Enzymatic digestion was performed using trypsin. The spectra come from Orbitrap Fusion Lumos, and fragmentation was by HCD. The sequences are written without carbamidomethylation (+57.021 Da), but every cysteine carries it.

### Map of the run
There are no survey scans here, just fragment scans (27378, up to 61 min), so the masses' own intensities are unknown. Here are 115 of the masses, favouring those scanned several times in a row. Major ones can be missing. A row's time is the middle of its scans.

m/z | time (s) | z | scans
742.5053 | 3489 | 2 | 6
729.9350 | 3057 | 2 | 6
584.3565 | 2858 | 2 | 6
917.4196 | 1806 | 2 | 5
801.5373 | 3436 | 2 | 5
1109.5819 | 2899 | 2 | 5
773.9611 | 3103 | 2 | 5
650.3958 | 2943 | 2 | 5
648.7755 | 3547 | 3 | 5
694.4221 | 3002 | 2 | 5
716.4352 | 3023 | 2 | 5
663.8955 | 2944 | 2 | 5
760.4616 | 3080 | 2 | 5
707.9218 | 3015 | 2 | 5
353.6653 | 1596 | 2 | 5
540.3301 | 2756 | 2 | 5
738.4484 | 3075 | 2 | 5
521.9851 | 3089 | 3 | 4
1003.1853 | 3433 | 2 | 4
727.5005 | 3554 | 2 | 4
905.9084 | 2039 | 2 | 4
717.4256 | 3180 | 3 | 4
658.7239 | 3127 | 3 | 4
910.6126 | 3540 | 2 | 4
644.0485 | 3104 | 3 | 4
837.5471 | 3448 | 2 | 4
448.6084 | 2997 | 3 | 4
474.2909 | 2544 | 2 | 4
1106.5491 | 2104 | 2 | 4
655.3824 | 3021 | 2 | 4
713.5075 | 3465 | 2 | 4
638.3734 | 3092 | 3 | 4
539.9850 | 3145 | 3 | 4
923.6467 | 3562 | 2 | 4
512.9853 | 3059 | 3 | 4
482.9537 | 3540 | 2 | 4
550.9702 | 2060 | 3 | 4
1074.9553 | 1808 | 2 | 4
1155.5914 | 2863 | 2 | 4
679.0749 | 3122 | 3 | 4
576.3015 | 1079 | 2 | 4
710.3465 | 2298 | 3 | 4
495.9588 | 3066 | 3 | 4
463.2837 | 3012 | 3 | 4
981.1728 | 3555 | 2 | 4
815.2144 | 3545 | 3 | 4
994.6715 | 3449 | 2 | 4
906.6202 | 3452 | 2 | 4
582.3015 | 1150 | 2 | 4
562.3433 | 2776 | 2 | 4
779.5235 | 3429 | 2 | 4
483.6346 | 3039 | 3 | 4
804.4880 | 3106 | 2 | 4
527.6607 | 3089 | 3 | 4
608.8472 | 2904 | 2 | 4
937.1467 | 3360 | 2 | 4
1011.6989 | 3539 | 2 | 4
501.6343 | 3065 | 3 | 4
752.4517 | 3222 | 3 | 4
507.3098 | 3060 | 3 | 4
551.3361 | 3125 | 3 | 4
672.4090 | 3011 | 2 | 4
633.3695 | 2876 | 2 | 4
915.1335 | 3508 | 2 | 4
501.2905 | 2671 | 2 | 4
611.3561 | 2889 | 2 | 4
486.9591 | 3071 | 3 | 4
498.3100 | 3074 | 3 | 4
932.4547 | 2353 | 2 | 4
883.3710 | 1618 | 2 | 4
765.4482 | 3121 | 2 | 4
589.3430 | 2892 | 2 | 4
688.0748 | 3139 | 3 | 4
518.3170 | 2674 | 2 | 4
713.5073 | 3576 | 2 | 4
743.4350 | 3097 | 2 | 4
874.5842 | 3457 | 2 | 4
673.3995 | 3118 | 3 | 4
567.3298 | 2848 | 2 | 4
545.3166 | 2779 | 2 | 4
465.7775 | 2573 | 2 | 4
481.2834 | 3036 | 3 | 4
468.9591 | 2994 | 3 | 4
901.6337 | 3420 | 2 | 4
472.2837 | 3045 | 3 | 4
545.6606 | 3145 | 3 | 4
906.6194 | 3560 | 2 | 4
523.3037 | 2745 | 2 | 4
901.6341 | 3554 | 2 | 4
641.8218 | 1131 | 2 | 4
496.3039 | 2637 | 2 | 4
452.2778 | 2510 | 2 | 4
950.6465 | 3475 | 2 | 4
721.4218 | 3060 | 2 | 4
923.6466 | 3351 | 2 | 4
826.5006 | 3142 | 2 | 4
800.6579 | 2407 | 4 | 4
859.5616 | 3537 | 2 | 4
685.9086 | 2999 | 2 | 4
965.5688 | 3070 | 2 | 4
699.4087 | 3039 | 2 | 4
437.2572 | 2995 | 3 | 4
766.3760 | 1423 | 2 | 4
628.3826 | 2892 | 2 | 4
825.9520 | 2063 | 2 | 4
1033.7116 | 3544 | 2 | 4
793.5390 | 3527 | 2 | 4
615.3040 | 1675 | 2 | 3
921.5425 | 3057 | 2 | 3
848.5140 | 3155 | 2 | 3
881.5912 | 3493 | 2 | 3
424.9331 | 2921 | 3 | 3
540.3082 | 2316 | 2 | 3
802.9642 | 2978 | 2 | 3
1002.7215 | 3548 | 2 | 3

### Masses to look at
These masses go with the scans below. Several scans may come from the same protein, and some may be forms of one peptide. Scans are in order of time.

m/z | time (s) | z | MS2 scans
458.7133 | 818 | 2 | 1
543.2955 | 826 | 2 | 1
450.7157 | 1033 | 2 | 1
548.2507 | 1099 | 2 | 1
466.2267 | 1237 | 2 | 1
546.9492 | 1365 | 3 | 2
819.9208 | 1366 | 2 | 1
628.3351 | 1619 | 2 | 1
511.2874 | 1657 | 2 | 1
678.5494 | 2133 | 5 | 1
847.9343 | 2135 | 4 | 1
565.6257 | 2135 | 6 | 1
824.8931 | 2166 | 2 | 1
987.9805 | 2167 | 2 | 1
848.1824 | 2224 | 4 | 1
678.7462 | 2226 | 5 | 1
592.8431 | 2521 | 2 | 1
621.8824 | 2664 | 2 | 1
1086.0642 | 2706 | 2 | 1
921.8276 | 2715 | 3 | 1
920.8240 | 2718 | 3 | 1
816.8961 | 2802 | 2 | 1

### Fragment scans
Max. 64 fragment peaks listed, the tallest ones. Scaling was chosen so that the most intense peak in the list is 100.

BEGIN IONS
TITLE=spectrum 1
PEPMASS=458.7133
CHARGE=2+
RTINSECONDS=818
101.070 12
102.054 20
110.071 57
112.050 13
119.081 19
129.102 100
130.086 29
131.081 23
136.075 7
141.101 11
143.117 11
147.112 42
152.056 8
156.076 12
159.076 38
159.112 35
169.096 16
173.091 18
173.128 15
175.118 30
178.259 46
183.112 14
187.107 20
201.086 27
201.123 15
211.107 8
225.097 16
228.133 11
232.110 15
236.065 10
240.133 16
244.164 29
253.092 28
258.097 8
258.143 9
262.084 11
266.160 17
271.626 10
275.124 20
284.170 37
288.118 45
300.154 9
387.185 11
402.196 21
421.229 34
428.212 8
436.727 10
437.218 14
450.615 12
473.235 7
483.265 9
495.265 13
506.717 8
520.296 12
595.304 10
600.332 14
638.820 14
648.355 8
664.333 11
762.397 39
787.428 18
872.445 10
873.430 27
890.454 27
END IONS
Likeliest peptide: DHADLM[Oxidation]AK
Assignment confidence: 85%
Annotated peaks: [(110.07, "Imm-H"), (129.10, "y1-H2O"), (130.09, "y1-NH3"), (147.11, "y1"), (201.12, "y2-NH3"), (225.10, "a2"), (253.09, "b2"), (600.33, "y6-CH4SO"), (664.33, "y6")]

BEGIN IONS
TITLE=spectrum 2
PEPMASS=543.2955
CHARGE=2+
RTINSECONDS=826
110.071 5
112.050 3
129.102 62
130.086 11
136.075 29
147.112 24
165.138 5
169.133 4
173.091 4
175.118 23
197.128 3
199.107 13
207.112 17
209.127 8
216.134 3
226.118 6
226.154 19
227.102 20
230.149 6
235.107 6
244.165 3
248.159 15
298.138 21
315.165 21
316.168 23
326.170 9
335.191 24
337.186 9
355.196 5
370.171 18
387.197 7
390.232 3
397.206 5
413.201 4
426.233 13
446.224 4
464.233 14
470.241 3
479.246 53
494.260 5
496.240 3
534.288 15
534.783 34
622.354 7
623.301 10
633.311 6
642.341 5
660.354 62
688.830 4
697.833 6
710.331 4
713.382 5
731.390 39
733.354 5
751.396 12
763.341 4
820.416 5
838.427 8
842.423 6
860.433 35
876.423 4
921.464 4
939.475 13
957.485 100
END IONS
Likeliest peptide: KPEAPVESTK
Assignment confidence: 99%
Annotated peaks: [(129.10, "y1-H2O"), (130.09, "y1-NH3"), (147.11, "y1"), (169.13, "int PV-CO"), (197.13, "int PV"), (199.11, "int PE-CO"), (209.13, "b2-NH3"), (226.15, "b2"), (227.10, "int PE"), (230.15, "y2-H2O"), (248.16, "y2"), (298.14, "int PEA"), (326.17, "int PVE"), (335.19, "y3"), (337.19, "b3-H2O"), (355.20, "b3"), (397.21, "int EAPV"), (413.20, "int PVES"), (426.23, "b4"), (446.22, "y4-H2O"), (464.23, "y4"), (470.24, "b9²⁺"), (479.25, "y9²⁺"), (494.26, "int PEAPV"), (534.29, "precursor-H2O²⁺"), (534.78, "precursor-NH3²⁺"), (622.35, "b6"), (623.30, "int PEAPVE"), (642.34, "y6-H2O"), (660.35, "y6"), (713.38, "y7-H2O"), (731.39, "y7"), (751.40, "b7"), (820.42, "b8-H2O"), (838.43, "b8"), (842.42, "y8-H2O"), (860.43, "y8"), (921.46, "b9-H2O"), (939.48, "b9"), (957.49, "y9")]

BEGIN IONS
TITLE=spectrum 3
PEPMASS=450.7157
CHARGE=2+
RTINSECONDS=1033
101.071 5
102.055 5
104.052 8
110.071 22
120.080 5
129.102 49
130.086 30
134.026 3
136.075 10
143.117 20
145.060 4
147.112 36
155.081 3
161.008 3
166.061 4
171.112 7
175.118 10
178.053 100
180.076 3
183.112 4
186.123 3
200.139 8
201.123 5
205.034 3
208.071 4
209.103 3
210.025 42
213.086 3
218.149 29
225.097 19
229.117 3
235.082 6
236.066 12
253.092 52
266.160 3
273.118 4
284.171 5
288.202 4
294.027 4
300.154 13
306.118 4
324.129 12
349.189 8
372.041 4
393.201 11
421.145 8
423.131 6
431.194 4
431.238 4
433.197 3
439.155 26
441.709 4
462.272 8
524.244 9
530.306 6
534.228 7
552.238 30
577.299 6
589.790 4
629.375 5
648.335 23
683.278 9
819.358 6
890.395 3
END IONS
Compared with scan 1, the neutral mass is about 16.00 Da lighter. Shared peaks include scan 1's b2 and y1. Moved by the same mass: scan 1's y6 to 648.34.
Likeliest peptide: DHADLMAK
Assignment confidence: 99%
Annotated peaks: [(104.05, "Imm-M"), (110.07, "Imm-H"), (129.10, "y1-H2O"), (130.09, "y1-NH3"), (147.11, "y1"), (200.14, "y2-H2O"), (201.12, "y2-NH3"), (209.10, "int HA"), (218.15, "y2"), (225.10, "a2"), (229.12, "int DL"), (235.08, "b2-H2O"), (253.09, "b2"), (300.15, "int ADL"), (306.12, "b3-H2O"), (324.13, "b3"), (349.19, "y3"), (393.20, "y7²⁺"), (421.15, "b4-H2O"), (431.19, "int ADLM"), (439.16, "b4"), (441.71, "precursor-H2O²⁺"), (462.27, "y4"), (524.24, "a5"), (534.23, "b5-H2O"), (552.24, "b5"), (577.30, "y5"), (648.34, "y6"), (683.28, "b6")]

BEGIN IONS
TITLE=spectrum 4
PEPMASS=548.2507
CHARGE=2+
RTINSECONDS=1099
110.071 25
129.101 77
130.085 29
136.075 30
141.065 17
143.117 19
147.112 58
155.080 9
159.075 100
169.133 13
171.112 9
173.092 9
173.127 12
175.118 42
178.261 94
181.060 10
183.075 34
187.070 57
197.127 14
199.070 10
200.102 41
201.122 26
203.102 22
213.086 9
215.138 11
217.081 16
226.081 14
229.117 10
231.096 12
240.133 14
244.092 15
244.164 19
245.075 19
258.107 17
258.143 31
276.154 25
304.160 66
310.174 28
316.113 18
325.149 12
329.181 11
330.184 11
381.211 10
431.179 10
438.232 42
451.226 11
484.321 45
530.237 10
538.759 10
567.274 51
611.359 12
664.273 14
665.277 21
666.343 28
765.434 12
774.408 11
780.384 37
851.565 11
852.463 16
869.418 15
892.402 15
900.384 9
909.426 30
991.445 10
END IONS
Likeliest peptide: DAENVEGAYK
Assignment confidence: 99%
Annotated peaks: [(129.10, "y1-H2O"), (130.09, "y1-NH3"), (136.08, "Imm-Y"), (147.11, "y1"), (159.08, "a2"), (187.07, "b2"), (258.11, "int EGA"), (310.17, "y2"), (316.11, "b3"), (381.21, "y3"), (438.23, "y4"), (567.27, "y5"), (666.34, "y6"), (780.38, "y7"), (892.40, "y8-NH3"), (909.43, "y8")]

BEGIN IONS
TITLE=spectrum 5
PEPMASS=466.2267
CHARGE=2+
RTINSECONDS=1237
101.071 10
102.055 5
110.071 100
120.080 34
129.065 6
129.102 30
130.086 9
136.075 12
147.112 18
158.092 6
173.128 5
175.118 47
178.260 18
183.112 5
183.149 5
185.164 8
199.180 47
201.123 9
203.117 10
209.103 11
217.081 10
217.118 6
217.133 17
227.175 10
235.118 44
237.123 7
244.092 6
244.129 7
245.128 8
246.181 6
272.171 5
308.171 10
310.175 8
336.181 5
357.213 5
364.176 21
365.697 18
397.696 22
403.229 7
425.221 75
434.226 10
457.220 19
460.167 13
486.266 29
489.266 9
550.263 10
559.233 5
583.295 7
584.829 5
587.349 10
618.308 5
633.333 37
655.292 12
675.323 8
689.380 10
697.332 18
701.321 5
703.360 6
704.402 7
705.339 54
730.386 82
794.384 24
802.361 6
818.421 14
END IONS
Likeliest peptide: HPFM[Oxidation]IDR
Assignment confidence: 99%
Annotated peaks: [(110.07, "Imm-H"), (120.08, "Imm-F"), (158.09, "y1-NH3"), (175.12, "y1"), (235.12, "b2"), (364.18, "b3-H2O"), (365.70, "y6-CH4SO²⁺"), (397.70, "y6²⁺"), (403.23, "y3"), (434.23, "precursor-CH4SO²⁺"), (457.22, "precursor-H2O²⁺"), (486.27, "y4-CH4SO"), (550.26, "y4"), (633.33, "y5-CH4SO"), (697.33, "y5"), (730.39, "y6-CH4SO"), (794.38, "y6")]

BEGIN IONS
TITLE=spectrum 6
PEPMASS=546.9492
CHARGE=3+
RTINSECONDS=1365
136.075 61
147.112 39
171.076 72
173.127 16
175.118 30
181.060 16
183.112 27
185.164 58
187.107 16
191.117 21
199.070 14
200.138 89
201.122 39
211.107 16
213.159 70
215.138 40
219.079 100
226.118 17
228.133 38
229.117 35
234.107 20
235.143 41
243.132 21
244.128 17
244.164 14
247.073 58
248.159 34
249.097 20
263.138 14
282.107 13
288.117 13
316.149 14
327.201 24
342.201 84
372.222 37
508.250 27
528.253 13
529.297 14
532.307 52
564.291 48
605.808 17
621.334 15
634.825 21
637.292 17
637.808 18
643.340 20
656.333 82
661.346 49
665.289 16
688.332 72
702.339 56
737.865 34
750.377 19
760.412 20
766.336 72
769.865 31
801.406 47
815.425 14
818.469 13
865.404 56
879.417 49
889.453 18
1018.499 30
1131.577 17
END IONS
Likeliest peptide: LEQHIEEVEGQVTK
Assignment confidence: 99%
Annotated peaks: [(147.11, "y1"), (215.14, "a2"), (243.13, "b2"), (248.16, "y2"), (508.25, "b4"), (532.31, "y5"), (621.33, "b5"), (634.83, "y11²⁺"), (637.81, "b11-H2O²⁺"), (643.34, "y6-H2O"), (661.35, "y6"), (737.87, "b13-H2O²⁺"), (750.38, "b6"), (760.41, "y7"), (879.42, "b7"), (889.45, "y8"), (1018.50, "y9"), (1131.58, "y10")]

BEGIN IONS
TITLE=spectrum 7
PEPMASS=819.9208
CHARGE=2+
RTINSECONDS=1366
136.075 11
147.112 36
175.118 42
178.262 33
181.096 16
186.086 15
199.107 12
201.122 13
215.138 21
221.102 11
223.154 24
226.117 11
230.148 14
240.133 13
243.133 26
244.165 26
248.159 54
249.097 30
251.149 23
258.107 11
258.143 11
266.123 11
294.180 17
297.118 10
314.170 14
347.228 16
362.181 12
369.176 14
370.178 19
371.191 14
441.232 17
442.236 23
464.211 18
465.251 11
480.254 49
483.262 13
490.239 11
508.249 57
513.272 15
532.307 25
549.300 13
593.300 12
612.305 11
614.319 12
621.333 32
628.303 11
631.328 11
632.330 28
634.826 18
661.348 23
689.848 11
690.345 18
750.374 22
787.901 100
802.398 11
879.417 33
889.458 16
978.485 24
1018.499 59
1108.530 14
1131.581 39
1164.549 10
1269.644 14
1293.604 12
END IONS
The same neutral mass as scan 6, at another charge and at about the same time. The peaks in common include scan 6's y1, y2, y5, y6, y8, y9, y10 and y11²⁺.
Likeliest peptide: LEQHIEEVEGQVTK
Assignment confidence: 99%
Annotated peaks: [(147.11, "y1"), (186.09, "int GQ"), (201.12, "int VT"), (215.14, "a2"), (223.15, "int HI-CO"), (230.15, "y2-H2O"), (243.13, "b2"), (248.16, "y2"), (251.15, "int HI"), (258.11, "int EQ"), (266.12, "int QH"), (347.23, "y3"), (371.19, "b3"), (480.25, "a4"), (490.24, "b4-H2O"), (508.25, "b4"), (532.31, "y5"), (621.33, "b5"), (634.83, "y11²⁺"), (661.35, "y6"), (689.85, "y12-H2O²⁺"), (690.35, "y12-NH3²⁺"), (750.37, "b6"), (879.42, "b7"), (889.46, "y8"), (978.49, "b8"), (1018.50, "y9"), (1131.58, "y10"), (1164.55, "b10")]

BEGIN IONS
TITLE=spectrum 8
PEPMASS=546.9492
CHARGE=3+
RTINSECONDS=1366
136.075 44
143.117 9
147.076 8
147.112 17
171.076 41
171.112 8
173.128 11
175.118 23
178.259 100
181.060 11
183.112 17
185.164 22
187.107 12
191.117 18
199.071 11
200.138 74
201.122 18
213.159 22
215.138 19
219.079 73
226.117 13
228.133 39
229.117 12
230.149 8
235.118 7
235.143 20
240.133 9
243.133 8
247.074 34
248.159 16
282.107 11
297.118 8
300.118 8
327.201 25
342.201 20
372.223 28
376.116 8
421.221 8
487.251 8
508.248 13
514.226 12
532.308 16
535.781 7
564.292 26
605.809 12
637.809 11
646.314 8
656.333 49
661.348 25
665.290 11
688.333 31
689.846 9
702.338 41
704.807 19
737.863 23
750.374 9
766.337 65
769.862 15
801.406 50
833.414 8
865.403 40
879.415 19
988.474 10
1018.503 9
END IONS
The same precursor as scan 6 and at about the same time. The peaks in common include that scan's b4, b6, b7, y1, y2, y5, y6 and y9.
Likeliest peptide: LEQHIEEVEGQVTK
Assignment confidence: 90%
Annotated peaks: [(147.11, "y1"), (215.14, "a2"), (230.15, "y2-H2O"), (243.13, "b2"), (248.16, "y2"), (508.25, "b4"), (532.31, "y5"), (661.35, "y6"), (689.85, "y12-H2O²⁺"), (737.86, "b13-H2O²⁺"), (750.37, "b6"), (879.42, "b7"), (1018.50, "y9")]

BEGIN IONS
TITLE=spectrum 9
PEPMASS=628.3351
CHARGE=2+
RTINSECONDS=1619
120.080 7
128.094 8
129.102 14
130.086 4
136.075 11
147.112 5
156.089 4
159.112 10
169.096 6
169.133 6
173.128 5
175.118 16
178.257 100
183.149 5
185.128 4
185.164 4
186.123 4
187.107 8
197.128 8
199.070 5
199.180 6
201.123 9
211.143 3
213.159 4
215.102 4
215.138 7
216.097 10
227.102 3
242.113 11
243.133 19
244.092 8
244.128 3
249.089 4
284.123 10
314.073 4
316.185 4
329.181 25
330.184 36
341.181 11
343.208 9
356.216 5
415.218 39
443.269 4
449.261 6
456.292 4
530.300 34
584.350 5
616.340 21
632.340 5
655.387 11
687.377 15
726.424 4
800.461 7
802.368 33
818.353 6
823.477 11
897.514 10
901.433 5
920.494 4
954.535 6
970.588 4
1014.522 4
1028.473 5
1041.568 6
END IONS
Likeliest peptide: VDSGPLAGANLGGK
Assignment confidence: 99%
Annotated peaks: [(129.10, "y1-H2O"), (130.09, "y1-NH3"), (147.11, "y1"), (186.12, "y2-H2O"), (187.11, "a2"), (215.10, "b2"), (244.13, "y3-NH3"), (284.12, "b3-H2O"), (449.26, "y10²⁺"), (616.34, "y7"), (687.38, "y8"), (800.46, "y9"), (897.51, "y10"), (954.54, "y11"), (1041.57, "y12")]

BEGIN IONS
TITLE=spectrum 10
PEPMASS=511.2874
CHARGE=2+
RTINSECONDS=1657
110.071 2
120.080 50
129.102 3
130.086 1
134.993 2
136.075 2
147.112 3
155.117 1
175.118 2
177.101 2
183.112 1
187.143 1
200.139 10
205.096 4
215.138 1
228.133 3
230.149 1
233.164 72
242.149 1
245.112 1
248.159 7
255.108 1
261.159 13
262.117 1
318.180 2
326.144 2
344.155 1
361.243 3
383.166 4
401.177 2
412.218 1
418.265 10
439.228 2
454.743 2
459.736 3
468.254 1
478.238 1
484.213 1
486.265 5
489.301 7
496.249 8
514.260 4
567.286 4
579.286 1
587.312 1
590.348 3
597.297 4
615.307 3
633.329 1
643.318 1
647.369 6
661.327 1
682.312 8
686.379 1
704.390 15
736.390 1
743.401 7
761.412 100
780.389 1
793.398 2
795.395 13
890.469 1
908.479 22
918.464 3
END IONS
Likeliest peptide: LFGGGTAGLTK
Assignment confidence: 99%
Annotated peaks: [(120.08, "Imm-F"), (129.10, "y1-H2O"), (130.09, "y1-NH3"), (147.11, "y1"), (177.10, "int FG-CO"), (187.14, "int LT-CO"), (205.10, "int FG"), (215.14, "int LT"), (230.15, "y2-H2O"), (233.16, "a2"), (242.15, "int AGL"), (248.16, "y2"), (261.16, "b2"), (262.12, "int FGG"), (318.18, "b3"), (361.24, "y3"), (418.27, "y4"), (454.74, "y10²⁺"), (489.30, "y5"), (590.35, "y6"), (633.33, "a8"), (643.32, "b8-H2O"), (647.37, "y7"), (661.33, "b8"), (686.38, "y8-H2O"), (704.39, "y8"), (743.40, "y9-H2O"), (761.41, "y9"), (890.47, "y10-H2O"), (908.48, "y10")]

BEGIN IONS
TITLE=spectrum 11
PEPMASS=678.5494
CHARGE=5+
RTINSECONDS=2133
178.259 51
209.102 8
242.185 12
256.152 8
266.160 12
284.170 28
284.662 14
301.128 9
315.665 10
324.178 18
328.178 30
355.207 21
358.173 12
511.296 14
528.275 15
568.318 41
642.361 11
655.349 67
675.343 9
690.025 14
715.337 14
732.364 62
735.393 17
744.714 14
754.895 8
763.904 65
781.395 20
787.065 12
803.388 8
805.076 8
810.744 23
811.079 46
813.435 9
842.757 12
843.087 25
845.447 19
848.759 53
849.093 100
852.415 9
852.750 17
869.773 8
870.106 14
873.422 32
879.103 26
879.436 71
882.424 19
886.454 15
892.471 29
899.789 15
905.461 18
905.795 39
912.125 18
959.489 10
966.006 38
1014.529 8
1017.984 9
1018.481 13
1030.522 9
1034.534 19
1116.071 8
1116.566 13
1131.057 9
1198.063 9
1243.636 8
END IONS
Likeliest peptide: IKGDNFGLNAQYHFGTVGDALRPYVSGGVAHK
Assignment confidence: 99%
Annotated peaks: [(209.10, "int AH"), (242.19, "b2"), (256.15, "y5²⁺"), (266.16, "y2-H2O"), (284.17, "y2"), (284.66, "y6²⁺"), (301.13, "int YH"), (328.18, "y7²⁺"), (355.21, "y3"), (358.17, "b7-NH3²⁺"), (511.30, "y5"), (528.28, "b5"), (568.32, "y6"), (642.36, "y12²⁺"), (655.35, "y7"), (675.34, "b6"), (690.03, "y20³⁺"), (715.34, "b7-NH3"), (732.36, "b7"), (735.39, "y14²⁺"), (754.90, "y15-H2O²⁺"), (763.90, "y15²⁺"), (787.07, "y22³⁺"), (803.39, "b14²⁺"), (810.74, "y23³⁺"), (811.08, "y23³⁺ 13C"), (813.44, "y16²⁺"), (845.45, "b8"), (848.76, "y24³⁺"), (849.09, "y24³⁺ 13C"), (873.42, "b16-H2O²⁺"), (879.10, "b24³⁺"), (879.44, "b24³⁺ 13C"), (882.42, "b16²⁺"), (886.45, "y25³⁺"), (892.47, "y18²⁺"), (905.46, "y26³⁺"), (905.80, "y26³⁺ 13C"), (912.13, "b25³⁺"), (959.49, "b9"), (966.01, "y19²⁺"), (1014.53, "y10"), (1017.98, "b19²⁺"), (1018.48, "b19²⁺ 13C"), (1030.52, "b10"), (1034.53, "y20²⁺"), (1116.07, "y21²⁺"), (1116.57, "y21²⁺ 13C")]

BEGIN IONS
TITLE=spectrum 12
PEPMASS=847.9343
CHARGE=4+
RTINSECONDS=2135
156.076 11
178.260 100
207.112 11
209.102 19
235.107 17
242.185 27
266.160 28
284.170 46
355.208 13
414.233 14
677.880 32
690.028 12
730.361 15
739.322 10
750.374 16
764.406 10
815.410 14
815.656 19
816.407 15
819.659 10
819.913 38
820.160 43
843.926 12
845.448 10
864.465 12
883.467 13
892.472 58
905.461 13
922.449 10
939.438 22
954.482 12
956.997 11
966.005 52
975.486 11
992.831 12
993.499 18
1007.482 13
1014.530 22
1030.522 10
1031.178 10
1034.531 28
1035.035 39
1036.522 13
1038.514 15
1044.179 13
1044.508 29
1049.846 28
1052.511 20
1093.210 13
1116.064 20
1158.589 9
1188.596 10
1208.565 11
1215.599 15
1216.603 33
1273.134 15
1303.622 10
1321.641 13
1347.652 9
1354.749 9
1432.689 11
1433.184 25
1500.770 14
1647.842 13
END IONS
Same neutral mass as scan 11, in a different charge state and at about the same time. The peaks in common include that scan's y3, y10, y18²⁺, y19²⁺, y20²⁺, y20³⁺, y21²⁺ and y26³⁺.
Likeliest peptide: IKGDNFGLNAQYHFGTVGDALRPYVSGGVAHK
Assignment confidence: 90%
Annotated peaks: [(209.10, "int AH"), (242.19, "b2"), (266.16, "y2-H2O"), (284.17, "y2"), (355.21, "y3"), (414.23, "b4"), (677.88, "y13²⁺"), (690.03, "y20³⁺"), (819.66, "y31⁴⁺"), (845.45, "b8"), (883.47, "y18-H2O²⁺"), (892.47, "y18²⁺"), (905.46, "y26³⁺"), (954.48, "y27³⁺"), (957.00, "y19-H2O²⁺"), (966.01, "y19²⁺"), (1014.53, "y10"), (1030.52, "b10"), (1034.53, "y20²⁺"), (1035.04, "y20²⁺ 13C"), (1049.85, "y30³⁺"), (1116.06, "y21²⁺"), (1158.59, "b11"), (1321.64, "b12"), (1354.75, "y13")]

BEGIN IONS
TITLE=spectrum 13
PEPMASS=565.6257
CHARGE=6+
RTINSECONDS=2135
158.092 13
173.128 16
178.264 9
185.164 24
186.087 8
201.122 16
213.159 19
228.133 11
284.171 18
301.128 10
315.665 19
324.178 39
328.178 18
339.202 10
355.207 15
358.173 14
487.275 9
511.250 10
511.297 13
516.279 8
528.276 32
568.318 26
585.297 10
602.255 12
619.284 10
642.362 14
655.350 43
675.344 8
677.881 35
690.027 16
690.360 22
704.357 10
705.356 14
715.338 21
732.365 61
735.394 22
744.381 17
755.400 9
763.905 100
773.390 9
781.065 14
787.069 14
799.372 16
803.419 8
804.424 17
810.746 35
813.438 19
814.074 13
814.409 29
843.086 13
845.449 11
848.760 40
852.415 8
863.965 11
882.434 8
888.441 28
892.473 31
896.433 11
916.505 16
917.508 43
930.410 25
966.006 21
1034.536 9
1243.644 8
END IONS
The same neutral mass as scan 11, at another charge and at about the same time. Recurring here: that scan's y16²⁺, y18²⁺, y19²⁺, y20²⁺, y20³⁺, y22³⁺, y23³⁺ and y24³⁺.
Likeliest peptide: IKGDNFGLNAQYHFGTVGDALRPYVSGGVAHK
Assignment confidence: 99%
Annotated peaks: [(158.09, "int NA-CO"), (173.13, "int TV-CO"), (186.09, "int NA"), (201.12, "int TV"), (228.13, "int LN"), (284.17, "y2"), (301.13, "int YH"), (328.18, "y7²⁺"), (355.21, "y3"), (358.17, "b7-NH3²⁺"), (511.25, "b5-NH3"), (511.30, "y5"), (528.28, "b5"), (568.32, "y6"), (642.36, "y12²⁺"), (655.35, "y7"), (675.34, "b6"), (677.88, "y13²⁺"), (690.03, "y20³⁺"), (690.36, "y20³⁺ 13C"), (715.34, "b7-NH3"), (732.37, "b7"), (735.39, "y14²⁺"), (744.38, "y21³⁺"), (763.91, "y15²⁺"), (787.07, "y22³⁺"), (810.75, "y23³⁺"), (813.44, "y16²⁺"), (845.45, "b8"), (848.76, "y24³⁺"), (863.97, "y17²⁺"), (882.43, "b16²⁺"), (892.47, "y18²⁺"), (966.01, "y19²⁺"), (1034.54, "y20²⁺")]

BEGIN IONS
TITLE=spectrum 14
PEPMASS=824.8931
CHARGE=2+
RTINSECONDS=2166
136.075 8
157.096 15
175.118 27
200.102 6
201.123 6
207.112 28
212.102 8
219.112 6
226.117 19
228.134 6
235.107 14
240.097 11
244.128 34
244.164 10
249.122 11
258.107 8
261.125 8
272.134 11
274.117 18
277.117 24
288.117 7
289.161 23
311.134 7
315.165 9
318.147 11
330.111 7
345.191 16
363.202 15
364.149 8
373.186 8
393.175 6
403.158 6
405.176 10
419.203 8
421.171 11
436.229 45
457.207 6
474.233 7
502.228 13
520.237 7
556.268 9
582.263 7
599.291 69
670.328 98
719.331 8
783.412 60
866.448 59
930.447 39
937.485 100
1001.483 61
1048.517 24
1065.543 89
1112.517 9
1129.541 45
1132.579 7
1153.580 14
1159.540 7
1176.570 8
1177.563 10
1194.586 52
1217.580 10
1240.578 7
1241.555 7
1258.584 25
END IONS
Likeliest peptide: VGSFEQAM[Oxidation]IAYFNR
Assignment confidence: 99%
Annotated peaks: [(136.08, "Imm-Y"), (157.10, "b2"), (175.12, "y1"), (200.10, "int QA"), (207.11, "int SF-CO"), (226.12, "b3-H2O"), (235.11, "int SF"), (240.10, "int EQ-H2O"), (244.13, "b3"), (249.12, "int FE-CO"), (258.11, "int EQ"), (261.13, "int M[Oxidation]I"), (272.13, "y2-NH3"), (277.12, "int FE"), (289.16, "y2"), (364.15, "int SFE"), (373.19, "b4-H2O"), (405.18, "int FEQ"), (419.20, "y3-NH3"), (421.17, "int GSFE"), (436.23, "y3"), (502.23, "b5-H2O"), (520.24, "b5"), (582.26, "y4-NH3"), (599.29, "y4"), (670.33, "y5"), (719.33, "b7"), (783.41, "y6"), (866.45, "y7-CH4SO"), (930.45, "y7"), (937.49, "y8-CH4SO"), (1001.48, "y8"), (1065.54, "y9-CH4SO"), (1112.52, "y9-NH3"), (1129.54, "y9"), (1194.59, "y10-CH4SO"), (1240.58, "y10-H2O"), (1241.56, "y10-NH3"), (1258.58, "y10")]

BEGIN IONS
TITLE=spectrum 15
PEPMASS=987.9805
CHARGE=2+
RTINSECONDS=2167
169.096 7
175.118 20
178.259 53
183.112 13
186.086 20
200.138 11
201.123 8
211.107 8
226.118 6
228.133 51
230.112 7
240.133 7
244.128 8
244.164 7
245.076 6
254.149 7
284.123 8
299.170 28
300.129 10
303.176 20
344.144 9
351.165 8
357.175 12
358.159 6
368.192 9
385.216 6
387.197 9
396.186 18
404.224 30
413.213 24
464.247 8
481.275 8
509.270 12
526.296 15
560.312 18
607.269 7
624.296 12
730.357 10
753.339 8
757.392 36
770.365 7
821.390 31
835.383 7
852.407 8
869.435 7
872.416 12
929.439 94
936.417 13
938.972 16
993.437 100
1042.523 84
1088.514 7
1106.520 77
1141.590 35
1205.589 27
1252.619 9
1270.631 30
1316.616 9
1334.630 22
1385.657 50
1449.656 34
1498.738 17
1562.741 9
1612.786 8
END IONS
Likeliest peptide: LNANLDEVLGDNM[Oxidation]GVTGAR
Assignment confidence: 99%
Annotated peaks: [(175.12, "y1"), (183.11, "int VT-H2O"), (186.09, "int NA"), (200.14, "a2"), (201.12, "int VT"), (211.11, "b2-NH3"), (228.13, "b2"), (230.11, "int TGA"), (245.08, "int DE"), (299.17, "b3"), (300.13, "int NAN"), (303.18, "y3"), (344.14, "int DEV"), (358.16, "int LDE"), (385.22, "a4"), (387.20, "y4-NH3"), (396.19, "b4-NH3"), (404.22, "y4"), (413.21, "b4"), (509.27, "b5-NH3"), (526.30, "b5"), (560.31, "y6"), (624.30, "b6-NH3"), (753.34, "b7-NH3"), (757.39, "y8-CH4SO"), (770.37, "b7"), (821.39, "y8"), (852.41, "b8-NH3"), (869.44, "b8"), (872.42, "y9-CH4SO"), (929.44, "y10-CH4SO"), (936.42, "y9"), (993.44, "y10"), (1042.52, "y11-CH4SO"), (1088.51, "y11-H2O"), (1106.52, "y11"), (1141.59, "y12-CH4SO"), (1205.59, "y12"), (1270.63, "y13-CH4SO"), (1316.62, "y13-H2O"), (1334.63, "y13"), (1385.66, "y14-CH4SO"), (1449.66, "y14"), (1498.74, "y15-CH4SO"), (1562.74, "y15"), (1612.79, "y16-CH4SO")]

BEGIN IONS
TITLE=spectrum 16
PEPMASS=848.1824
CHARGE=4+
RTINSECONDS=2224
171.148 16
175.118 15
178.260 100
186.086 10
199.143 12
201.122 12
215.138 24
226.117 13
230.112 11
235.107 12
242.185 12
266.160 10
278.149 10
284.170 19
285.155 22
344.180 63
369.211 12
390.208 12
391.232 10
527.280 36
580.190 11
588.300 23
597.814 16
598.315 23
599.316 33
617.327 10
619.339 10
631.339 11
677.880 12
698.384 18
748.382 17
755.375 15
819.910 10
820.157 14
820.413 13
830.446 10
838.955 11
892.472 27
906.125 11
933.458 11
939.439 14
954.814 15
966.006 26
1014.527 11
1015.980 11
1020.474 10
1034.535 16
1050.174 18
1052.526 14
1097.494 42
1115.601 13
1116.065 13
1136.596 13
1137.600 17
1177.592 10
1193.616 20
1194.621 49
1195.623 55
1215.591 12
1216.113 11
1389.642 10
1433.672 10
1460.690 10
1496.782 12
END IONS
Likeliest peptide: IKGDNFGLNAQ[Deamidated]YHFGTVGDALRPYVSGGVAHK
Assignment confidence: 30%
Could also be: IKGDNFGLN[Deamidated]AQYHFGTVGDALRPYVSGGVAHK 25%; IKGDN[Deamidated]FGLNAQYHFGTVGDALRPYVSGGVAHK 25%; IKGDNFGLNAQYHFGTVGDALRPYVSGGVAHK as its M+1 isotope 5%
Annotated peaks for the first candidate: [(242.19, "b2"), (266.16, "y2-H2O"), (284.17, "y2"), (677.88, "y13²⁺"), (819.91, "y31⁴⁺"), (820.16, "y31⁴⁺ 13C"), (820.41, "y31⁴⁺ 13C2"), (892.47, "y18²⁺"), (954.81, "y27³⁺"), (966.01, "y19²⁺"), (1014.53, "y10"), (1034.54, "y20²⁺"), (1050.17, "y30³⁺"), (1116.07, "y21²⁺"), (1216.11, "y23²⁺")]

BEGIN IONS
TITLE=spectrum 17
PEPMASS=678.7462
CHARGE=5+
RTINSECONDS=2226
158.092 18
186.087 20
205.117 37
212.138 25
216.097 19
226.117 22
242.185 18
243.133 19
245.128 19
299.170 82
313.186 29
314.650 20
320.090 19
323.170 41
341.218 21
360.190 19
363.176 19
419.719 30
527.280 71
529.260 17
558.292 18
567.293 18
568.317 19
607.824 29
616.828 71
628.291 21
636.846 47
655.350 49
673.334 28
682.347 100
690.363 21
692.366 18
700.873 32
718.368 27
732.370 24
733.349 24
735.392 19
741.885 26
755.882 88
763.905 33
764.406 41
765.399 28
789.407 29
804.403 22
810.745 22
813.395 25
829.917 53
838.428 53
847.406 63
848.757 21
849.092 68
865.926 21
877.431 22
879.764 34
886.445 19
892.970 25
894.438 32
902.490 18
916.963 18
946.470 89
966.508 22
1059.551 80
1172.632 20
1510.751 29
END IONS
Compared with scan 11, this peptide measures about 0.98 Da heavier. Recurring here: that scan's b2, y6, y7, y14²⁺, y15²⁺, y23³⁺, y24³⁺ and y25³⁺. Moved by the same mass: that scan's b5 to 529.26, b7 to 733.35.
Likeliest peptide: IKGDN[Deamidated]FGLNAQYHFGTVGDALRPYVSGGVAHK
Assignment confidence: 75%
Annotated peaks: [(242.19, "b2"), (529.26, "b5"), (568.32, "y6"), (655.35, "y7"), (733.35, "b7"), (735.39, "y14²⁺"), (763.91, "y15²⁺"), (764.41, "y15²⁺ 13C"), (810.75, "y23³⁺"), (848.76, "y24³⁺"), (886.45, "y25³⁺")]

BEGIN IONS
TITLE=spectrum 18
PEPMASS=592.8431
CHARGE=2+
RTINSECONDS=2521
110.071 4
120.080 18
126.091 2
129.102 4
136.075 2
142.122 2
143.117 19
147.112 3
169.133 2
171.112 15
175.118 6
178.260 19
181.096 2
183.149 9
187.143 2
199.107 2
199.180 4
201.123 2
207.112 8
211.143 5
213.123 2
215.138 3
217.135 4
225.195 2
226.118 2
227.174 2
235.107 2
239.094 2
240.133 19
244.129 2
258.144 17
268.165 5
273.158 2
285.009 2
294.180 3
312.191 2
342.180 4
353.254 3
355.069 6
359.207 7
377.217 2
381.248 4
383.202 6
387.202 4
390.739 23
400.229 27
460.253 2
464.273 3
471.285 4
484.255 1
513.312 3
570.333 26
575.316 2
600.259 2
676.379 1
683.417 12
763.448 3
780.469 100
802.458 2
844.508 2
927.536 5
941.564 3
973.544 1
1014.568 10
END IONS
Likeliest peptide: GLSFPLGIPQR
Assignment confidence: 99%
Annotated peaks: [(120.08, "Imm-F"), (143.12, "a2"), (171.11, "b2"), (175.12, "y1"), (183.15, "int PL-CO"), (201.12, "int LS"), (207.11, "int SF-CO"), (211.14, "int PL"), (226.12, "int PQ"), (235.11, "int SF"), (240.13, "b3-H2O"), (258.14, "b3"), (268.17, "int PLG"), (381.25, "int PLGI"), (383.20, "y3-NH3"), (387.20, "b4-H2O"), (390.74, "y7²⁺"), (400.23, "y3"), (464.27, "y8²⁺"), (484.26, "b5-H2O"), (513.31, "y4"), (570.33, "y5"), (683.42, "y6"), (763.45, "y7-NH3"), (780.47, "y7"), (927.54, "y8"), (1014.57, "y9")]

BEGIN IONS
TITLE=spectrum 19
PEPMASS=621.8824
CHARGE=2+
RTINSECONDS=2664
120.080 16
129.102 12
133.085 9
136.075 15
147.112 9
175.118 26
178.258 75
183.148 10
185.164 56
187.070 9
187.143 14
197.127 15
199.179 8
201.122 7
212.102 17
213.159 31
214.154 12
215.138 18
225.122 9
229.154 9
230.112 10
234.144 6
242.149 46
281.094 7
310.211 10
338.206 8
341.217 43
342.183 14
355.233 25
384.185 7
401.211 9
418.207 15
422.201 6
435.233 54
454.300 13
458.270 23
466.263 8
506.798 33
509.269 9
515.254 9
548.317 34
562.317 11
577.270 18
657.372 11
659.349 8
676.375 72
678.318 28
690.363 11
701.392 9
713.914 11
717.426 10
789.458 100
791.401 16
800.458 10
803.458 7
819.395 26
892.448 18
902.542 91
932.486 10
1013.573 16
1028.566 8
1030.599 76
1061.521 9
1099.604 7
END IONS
Likeliest peptide: VLQLLQLPYR
Assignment confidence: 99%
Annotated peaks: [(136.08, "Imm-Y"), (175.12, "y1"), (185.16, "a2"), (213.16, "b2"), (214.15, "int LQ-CO"), (242.15, "int LQ"), (341.22, "b3"), (355.23, "int LQL"), (418.21, "y3-NH3"), (435.23, "y3"), (454.30, "b4"), (548.32, "y4"), (659.35, "y5-NH3"), (676.38, "y5"), (789.46, "y6"), (902.54, "y7"), (1013.57, "y8-NH3"), (1030.60, "y8")]

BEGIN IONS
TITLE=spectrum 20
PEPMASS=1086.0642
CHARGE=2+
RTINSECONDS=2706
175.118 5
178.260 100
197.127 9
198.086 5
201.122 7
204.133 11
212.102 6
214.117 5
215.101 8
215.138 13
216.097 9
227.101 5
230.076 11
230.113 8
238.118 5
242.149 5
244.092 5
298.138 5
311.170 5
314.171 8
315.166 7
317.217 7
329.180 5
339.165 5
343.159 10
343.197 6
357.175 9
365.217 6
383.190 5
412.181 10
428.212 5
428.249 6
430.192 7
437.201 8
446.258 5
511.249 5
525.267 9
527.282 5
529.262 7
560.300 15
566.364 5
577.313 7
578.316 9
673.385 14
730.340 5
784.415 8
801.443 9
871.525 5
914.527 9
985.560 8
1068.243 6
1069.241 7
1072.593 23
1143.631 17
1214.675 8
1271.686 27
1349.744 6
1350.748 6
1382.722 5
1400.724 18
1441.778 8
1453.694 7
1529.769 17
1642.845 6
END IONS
Likeliest peptide: VDVNTLEEGAASALQLNEIGK
Assignment confidence: 99%
Annotated peaks: [(204.13, "y2"), (212.10, "int AAS-H2O"), (215.10, "b2"), (230.11, "int AAS"), (311.17, "int NTL-H2O"), (314.17, "b3"), (315.17, "int VNT"), (317.22, "y3"), (329.18, "int NTL"), (339.17, "int LNE-H2O"), (343.20, "int ASAL"), (357.18, "int LNE"), (428.21, "b4"), (428.25, "y4-H2O"), (430.19, "int DVNT"), (446.26, "y4"), (511.25, "b5-H2O"), (529.26, "b5"), (560.30, "y5"), (673.39, "y6"), (784.42, "y7-NH3"), (801.44, "y7"), (914.53, "y8"), (985.56, "y9"), (1072.59, "y10"), (1143.63, "y11"), (1214.68, "y12"), (1271.69, "y13"), (1382.72, "y14-H2O"), (1400.72, "y14"), (1529.77, "y15"), (1642.85, "y16")]

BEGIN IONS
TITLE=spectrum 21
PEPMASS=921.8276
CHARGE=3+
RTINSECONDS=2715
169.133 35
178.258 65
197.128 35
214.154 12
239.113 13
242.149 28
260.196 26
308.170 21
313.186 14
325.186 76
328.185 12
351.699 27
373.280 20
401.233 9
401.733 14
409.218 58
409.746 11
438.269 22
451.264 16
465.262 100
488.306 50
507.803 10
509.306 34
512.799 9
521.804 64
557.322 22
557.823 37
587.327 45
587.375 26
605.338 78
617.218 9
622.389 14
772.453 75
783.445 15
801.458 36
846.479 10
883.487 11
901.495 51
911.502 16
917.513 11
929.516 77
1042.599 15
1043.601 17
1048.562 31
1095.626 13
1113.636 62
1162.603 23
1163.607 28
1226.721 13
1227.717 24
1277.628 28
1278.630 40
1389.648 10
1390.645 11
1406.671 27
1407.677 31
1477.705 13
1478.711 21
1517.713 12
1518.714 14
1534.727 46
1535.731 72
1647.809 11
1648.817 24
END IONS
Likeliest peptide: LGHTPVPVQLAIGAEDNFEGQVDLIK as its M+3 isotope
Assignment confidence: 99%
Annotated peaks: [(169.13, "int PV-CO"), (197.13, "int PV"), (214.15, "int QL-CO"), (239.11, "int HT"), (242.15, "int QL"), (260.20, "y2"), (308.17, "b3"), (313.19, "int QLA"), (325.19, "int PVQ"), (328.19, "int VDL"), (351.70, "b7²⁺"), (373.28, "y3"), (401.23, "b8²⁺"), (401.73, "b8²⁺ 13C"), (409.22, "b4"), (438.27, "int PVQL"), (465.26, "b9²⁺"), (488.31, "y4"), (509.31, "int PVQLA"), (512.80, "b10-H2O²⁺"), (521.80, "b10²⁺"), (557.32, "b11²⁺"), (557.82, "b11²⁺ 13C"), (587.33, "b6-H2O"), (587.38, "y5"), (605.34, "b6"), (622.39, "int PVQLAI"), (772.45, "y7"), (783.45, "b8-H2O"), (801.46, "b8"), (883.49, "y8-H2O"), (901.50, "y8"), (911.50, "b9-H2O"), (929.52, "b9"), (1042.60, "b10"), (1043.60, "b10 13C"), (1048.56, "y9"), (1095.63, "b11-H2O"), (1113.64, "b11"), (1162.60, "y10"), (1163.61, "y10 13C"), (1226.72, "b12"), (1227.72, "b12 13C"), (1277.63, "y11"), (1278.63, "y11 13C"), (1389.65, "y12-NH3"), (1390.65, "y12-NH3 13C"), (1406.67, "y12"), (1407.68, "y12 13C"), (1477.71, "y13"), (1478.71, "y13 13C"), (1517.71, "y14-NH3"), (1518.71, "y14-NH3 13C"), (1534.73, "y14"), (1535.73, "y14 13C"), (1647.81, "y15"), (1648.82, "y15 13C")]

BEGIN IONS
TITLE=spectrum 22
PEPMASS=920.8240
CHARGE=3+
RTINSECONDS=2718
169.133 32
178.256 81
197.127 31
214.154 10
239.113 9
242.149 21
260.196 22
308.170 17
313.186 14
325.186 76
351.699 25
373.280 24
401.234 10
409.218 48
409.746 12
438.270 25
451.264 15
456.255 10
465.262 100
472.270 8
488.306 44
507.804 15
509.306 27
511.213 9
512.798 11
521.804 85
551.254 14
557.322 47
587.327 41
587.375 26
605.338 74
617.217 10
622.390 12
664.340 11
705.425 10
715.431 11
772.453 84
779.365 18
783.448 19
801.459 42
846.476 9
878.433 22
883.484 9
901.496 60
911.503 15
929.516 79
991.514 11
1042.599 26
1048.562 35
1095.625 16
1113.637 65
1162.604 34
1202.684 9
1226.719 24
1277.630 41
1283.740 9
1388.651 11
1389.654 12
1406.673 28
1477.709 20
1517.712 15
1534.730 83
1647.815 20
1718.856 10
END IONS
Likeliest peptide: LGHTPVPVQLAIGAEDNFEGQVDLIK
Assignment confidence: 99%
Annotated peaks: [(169.13, "int PV-CO"), (197.13, "int PV"), (214.15, "int QL-CO"), (239.11, "int HT"), (242.15, "int QL"), (260.20, "y2"), (308.17, "b3"), (313.19, "int QLA"), (325.19, "int PVQ"), (351.70, "b7²⁺"), (373.28, "y3"), (401.23, "b8²⁺"), (409.22, "b4"), (438.27, "int PVQL"), (456.26, "b9-H2O²⁺"), (465.26, "b9²⁺"), (488.31, "y4"), (509.31, "int PVQLA"), (512.80, "b10-H2O²⁺"), (521.80, "b10²⁺"), (557.32, "b11²⁺"), (587.33, "b6-H2O"), (587.38, "y5"), (605.34, "b6"), (622.39, "int PVQLAI"), (715.43, "y6"), (772.45, "y7"), (783.45, "b8-H2O"), (801.46, "b8"), (883.48, "y8-H2O"), (901.50, "y8"), (911.50, "b9-H2O"), (929.52, "b9"), (1042.60, "b10"), (1048.56, "y9"), (1095.63, "b11-H2O"), (1113.64, "b11"), (1162.60, "y10"), (1226.72, "b12"), (1277.63, "y11"), (1283.74, "b13"), (1388.65, "y12-H2O"), (1389.65, "y12-NH3"), (1406.67, "y12"), (1477.71, "y13"), (1517.71, "y14-NH3"), (1534.73, "y14"), (1647.82, "y15"), (1718.86, "y16")]

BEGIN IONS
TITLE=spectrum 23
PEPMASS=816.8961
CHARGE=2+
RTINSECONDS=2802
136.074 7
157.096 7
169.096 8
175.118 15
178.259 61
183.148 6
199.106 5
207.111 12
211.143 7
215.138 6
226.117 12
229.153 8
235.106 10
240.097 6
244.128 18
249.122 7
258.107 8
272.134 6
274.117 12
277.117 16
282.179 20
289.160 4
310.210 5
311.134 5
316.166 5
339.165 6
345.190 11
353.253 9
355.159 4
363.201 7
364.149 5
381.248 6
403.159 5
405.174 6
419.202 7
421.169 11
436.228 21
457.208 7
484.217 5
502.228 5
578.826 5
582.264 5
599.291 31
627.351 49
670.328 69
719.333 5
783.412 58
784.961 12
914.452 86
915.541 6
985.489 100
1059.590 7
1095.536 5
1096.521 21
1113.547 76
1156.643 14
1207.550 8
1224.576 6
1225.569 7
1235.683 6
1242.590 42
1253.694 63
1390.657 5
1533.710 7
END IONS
Against scan 14, the neutral mass is about 15.99 Da lighter. Recurring here: scan 14's b3, b7, y1, y2, y3, y4, y5 and y6. Moved by the same mass: that scan's y7 to 914.45, y8 to 985.49, y9 to 1113.55, y10 to 1242.59.
Likeliest peptide: VGSFEQAMIAYFNR
Assignment confidence: 99%
Annotated peaks: [(136.07, "Imm-Y"), (157.10, "b2"), (175.12, "y1"), (207.11, "int SF-CO"), (226.12, "b3-H2O"), (235.11, "int SF"), (240.10, "int EQ-H2O"), (244.13, "b3"), (249.12, "int FE-CO"), (258.11, "int EQ"), (272.13, "y2-NH3"), (277.12, "int FE"), (289.16, "y2"), (316.17, "int AMI"), (364.15, "int SFE"), (405.17, "int FEQ"), (419.20, "y3-NH3"), (421.17, "int GSFE"), (436.23, "y3"), (502.23, "b5-H2O"), (582.26, "y4-NH3"), (599.29, "y4"), (670.33, "y5"), (719.33, "b7"), (783.41, "y6"), (914.45, "y7"), (985.49, "y8"), (1096.52, "y9-NH3"), (1113.55, "y9"), (1224.58, "y10-H2O"), (1225.57, "y10-NH3"), (1242.59, "y10"), (1533.71, "y13")]

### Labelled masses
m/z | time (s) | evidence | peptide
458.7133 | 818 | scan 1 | DHADLM[Oxidation]AK
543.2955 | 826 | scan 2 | KPEAPVESTK
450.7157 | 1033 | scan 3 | DHADLMAK
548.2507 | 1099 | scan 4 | DAENVEGAYK
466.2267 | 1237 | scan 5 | HPFM[Oxidation]IDR
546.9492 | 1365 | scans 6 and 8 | LEQHIEEVEGQVTK
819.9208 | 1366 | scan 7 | LEQHIEEVEGQVTK
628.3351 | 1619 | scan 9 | VDSGPLAGANLGGK
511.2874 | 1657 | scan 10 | LFGGGTAGLTK
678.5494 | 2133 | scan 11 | IKGDNFGLNAQYHFGTVGDALRPYVSGGVAHK
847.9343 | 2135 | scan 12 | IKGDNFGLNAQYHFGTVGDALRPYVSGGVAHK
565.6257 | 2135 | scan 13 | IKGDNFGLNAQYHFGTVGDALRPYVSGGVAHK
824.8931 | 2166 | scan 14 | VGSFEQAM[Oxidation]IAYFNR
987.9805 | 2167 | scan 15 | LNANLDEVLGDNM[Oxidation]GVTGAR
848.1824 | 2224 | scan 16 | IKGDNFGLNAQ[Deamidated]YHFGTVGDALRPYVSGGVAHK (modification uncertain)
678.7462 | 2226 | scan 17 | IKGDN[Deamidated]FGLNAQYHFGTVGDALRPYVSGGVAHK (uncertain)
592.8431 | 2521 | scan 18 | GLSFPLGIPQR
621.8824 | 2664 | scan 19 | VLQLLQLPYR
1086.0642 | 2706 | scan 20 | VDVNTLEEGAASALQLNEIGK
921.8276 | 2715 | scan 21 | LGHTPVPVQLAIGAEDNFEGQVDLIK as its M+3 isotope
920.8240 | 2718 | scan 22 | LGHTPVPVQLAIGAEDNFEGQVDLIK
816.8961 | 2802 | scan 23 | VGSFEQAMIAYFNR